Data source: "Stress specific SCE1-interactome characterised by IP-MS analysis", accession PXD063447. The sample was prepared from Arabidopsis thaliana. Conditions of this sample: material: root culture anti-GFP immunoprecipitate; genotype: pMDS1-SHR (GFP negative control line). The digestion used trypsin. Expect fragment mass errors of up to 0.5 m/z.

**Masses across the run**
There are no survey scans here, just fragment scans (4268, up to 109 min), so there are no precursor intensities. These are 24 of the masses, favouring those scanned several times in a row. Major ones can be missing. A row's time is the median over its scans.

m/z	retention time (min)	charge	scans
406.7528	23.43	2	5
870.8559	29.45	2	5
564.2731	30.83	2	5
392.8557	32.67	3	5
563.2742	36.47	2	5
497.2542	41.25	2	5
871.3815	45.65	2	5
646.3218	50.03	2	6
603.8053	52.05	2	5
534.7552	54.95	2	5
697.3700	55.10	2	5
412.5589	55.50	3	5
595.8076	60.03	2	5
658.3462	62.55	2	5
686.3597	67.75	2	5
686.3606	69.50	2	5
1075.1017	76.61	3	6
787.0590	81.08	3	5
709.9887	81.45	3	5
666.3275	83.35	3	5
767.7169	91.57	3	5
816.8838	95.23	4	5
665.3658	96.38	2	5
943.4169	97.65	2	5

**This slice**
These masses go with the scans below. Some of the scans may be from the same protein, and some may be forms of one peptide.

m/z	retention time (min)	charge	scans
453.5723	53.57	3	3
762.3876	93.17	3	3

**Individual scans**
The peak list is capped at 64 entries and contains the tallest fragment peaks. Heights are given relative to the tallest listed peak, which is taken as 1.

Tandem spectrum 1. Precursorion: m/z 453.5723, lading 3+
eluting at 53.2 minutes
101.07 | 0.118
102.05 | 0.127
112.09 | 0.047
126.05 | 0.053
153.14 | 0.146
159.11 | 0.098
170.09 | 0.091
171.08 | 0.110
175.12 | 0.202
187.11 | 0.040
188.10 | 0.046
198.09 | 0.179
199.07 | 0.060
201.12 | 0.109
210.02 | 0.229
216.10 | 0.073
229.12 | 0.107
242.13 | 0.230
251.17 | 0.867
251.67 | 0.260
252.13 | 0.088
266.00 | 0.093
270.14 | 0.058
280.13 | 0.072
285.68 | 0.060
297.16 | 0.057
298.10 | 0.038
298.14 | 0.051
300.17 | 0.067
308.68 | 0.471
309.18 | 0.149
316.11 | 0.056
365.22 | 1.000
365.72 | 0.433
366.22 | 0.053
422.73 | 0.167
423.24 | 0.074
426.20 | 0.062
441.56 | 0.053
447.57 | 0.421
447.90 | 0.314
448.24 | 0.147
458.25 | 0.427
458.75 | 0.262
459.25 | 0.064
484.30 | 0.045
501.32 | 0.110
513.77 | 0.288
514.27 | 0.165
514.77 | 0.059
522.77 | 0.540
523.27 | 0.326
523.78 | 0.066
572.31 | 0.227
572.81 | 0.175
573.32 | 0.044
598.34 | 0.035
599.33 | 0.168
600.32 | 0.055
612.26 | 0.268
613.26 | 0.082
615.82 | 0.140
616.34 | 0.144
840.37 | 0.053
Hits: {"EAVGGQGLKTENR": 0.60, "TPREDWERIR as its M+1 isotope": 0.10}
The fragments do not clearly separate these candidates.
Protein: Putative acyl-coenzyme A oxidase 3.2, peroxisomal (ACX3.2, Q9LMI7), if the peptide is right
Peaks accounted for (top candidate): {"175.12": "y1", "615.82": "y12++", "201.12": "b2", "599.33": "b7", "840.37": "b9", "102.05": "a1", "447.57": "precursor-H2O+++", "600.32": "b7 M+1"}

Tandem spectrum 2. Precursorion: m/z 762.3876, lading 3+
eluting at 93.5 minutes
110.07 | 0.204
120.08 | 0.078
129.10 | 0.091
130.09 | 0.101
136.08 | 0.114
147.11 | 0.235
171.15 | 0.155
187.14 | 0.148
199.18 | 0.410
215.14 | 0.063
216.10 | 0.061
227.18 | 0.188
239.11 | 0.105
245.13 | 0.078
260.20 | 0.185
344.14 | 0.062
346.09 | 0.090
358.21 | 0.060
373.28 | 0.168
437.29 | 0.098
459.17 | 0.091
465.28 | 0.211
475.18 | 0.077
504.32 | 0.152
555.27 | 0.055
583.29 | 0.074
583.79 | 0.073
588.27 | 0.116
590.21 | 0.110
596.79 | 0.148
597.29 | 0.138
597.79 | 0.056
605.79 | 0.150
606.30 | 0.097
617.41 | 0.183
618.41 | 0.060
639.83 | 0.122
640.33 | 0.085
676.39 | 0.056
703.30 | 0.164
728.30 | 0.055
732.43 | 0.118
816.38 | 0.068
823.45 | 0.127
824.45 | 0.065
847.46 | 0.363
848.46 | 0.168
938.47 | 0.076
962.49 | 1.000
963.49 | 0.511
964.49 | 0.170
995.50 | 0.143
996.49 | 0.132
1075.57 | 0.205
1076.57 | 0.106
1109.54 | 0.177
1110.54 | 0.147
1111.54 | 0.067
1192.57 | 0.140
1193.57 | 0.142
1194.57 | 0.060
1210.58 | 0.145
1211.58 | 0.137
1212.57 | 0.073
Hits: {"(+42.01)-MADLDVPPQVSQSKTRDLDK": 0.90}
Protein: NEDD8-activating enzyme E1 catalytic subunit (AN1_LOCUS22710, A0A654G2D3)
Peaks accounted for: {"147.11": "y1", "962.49": "y8", "703.30": "y12++", "588.27": "b5", "129.10": "y1-H2O", "130.09": "y1-NH3", "358.21": "y3-NH3", "227.18": "b2-H2O"}

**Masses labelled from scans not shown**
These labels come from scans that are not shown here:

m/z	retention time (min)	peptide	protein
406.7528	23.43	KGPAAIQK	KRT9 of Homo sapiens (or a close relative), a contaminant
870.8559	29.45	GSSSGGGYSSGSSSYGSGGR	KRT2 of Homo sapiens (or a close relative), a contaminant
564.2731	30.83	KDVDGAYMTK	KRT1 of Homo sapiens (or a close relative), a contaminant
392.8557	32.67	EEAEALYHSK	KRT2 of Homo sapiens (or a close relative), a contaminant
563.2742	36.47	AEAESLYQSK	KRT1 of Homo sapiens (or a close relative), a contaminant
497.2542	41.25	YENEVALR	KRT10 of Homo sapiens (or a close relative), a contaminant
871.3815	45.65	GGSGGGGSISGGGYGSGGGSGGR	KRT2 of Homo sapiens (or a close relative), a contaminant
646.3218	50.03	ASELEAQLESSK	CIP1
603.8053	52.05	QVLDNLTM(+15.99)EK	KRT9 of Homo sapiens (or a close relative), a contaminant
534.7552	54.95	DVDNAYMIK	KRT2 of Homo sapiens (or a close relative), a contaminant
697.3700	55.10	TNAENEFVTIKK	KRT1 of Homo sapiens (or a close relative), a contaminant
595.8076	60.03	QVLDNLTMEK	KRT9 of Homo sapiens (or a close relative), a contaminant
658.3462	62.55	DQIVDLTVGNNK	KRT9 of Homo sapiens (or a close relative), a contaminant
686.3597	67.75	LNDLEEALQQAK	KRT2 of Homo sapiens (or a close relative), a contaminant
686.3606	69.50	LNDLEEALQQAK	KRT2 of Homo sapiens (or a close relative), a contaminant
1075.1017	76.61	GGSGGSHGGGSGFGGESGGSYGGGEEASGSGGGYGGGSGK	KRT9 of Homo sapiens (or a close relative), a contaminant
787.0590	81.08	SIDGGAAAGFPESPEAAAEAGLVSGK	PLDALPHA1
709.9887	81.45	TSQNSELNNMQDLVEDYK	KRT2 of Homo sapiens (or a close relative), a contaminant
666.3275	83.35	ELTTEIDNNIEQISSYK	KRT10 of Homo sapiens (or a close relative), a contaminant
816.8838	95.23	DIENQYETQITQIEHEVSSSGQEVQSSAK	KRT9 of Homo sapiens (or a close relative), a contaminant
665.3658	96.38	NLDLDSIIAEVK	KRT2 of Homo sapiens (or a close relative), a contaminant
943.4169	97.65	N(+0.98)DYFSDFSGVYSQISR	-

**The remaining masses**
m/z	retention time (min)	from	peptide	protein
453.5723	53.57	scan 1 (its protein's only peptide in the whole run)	EAVGGQGLKTENR (uncertain)	ACX3.2, if the peptide is right (rests on one peptide)
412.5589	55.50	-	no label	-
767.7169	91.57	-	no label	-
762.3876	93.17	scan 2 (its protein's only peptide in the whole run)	(+42.01)-MADLDVPPQVSQSKTRDLDK	NEDD8-activating enzyme E1 catalytic subunit (A0A654G2D3) (rests on one peptide)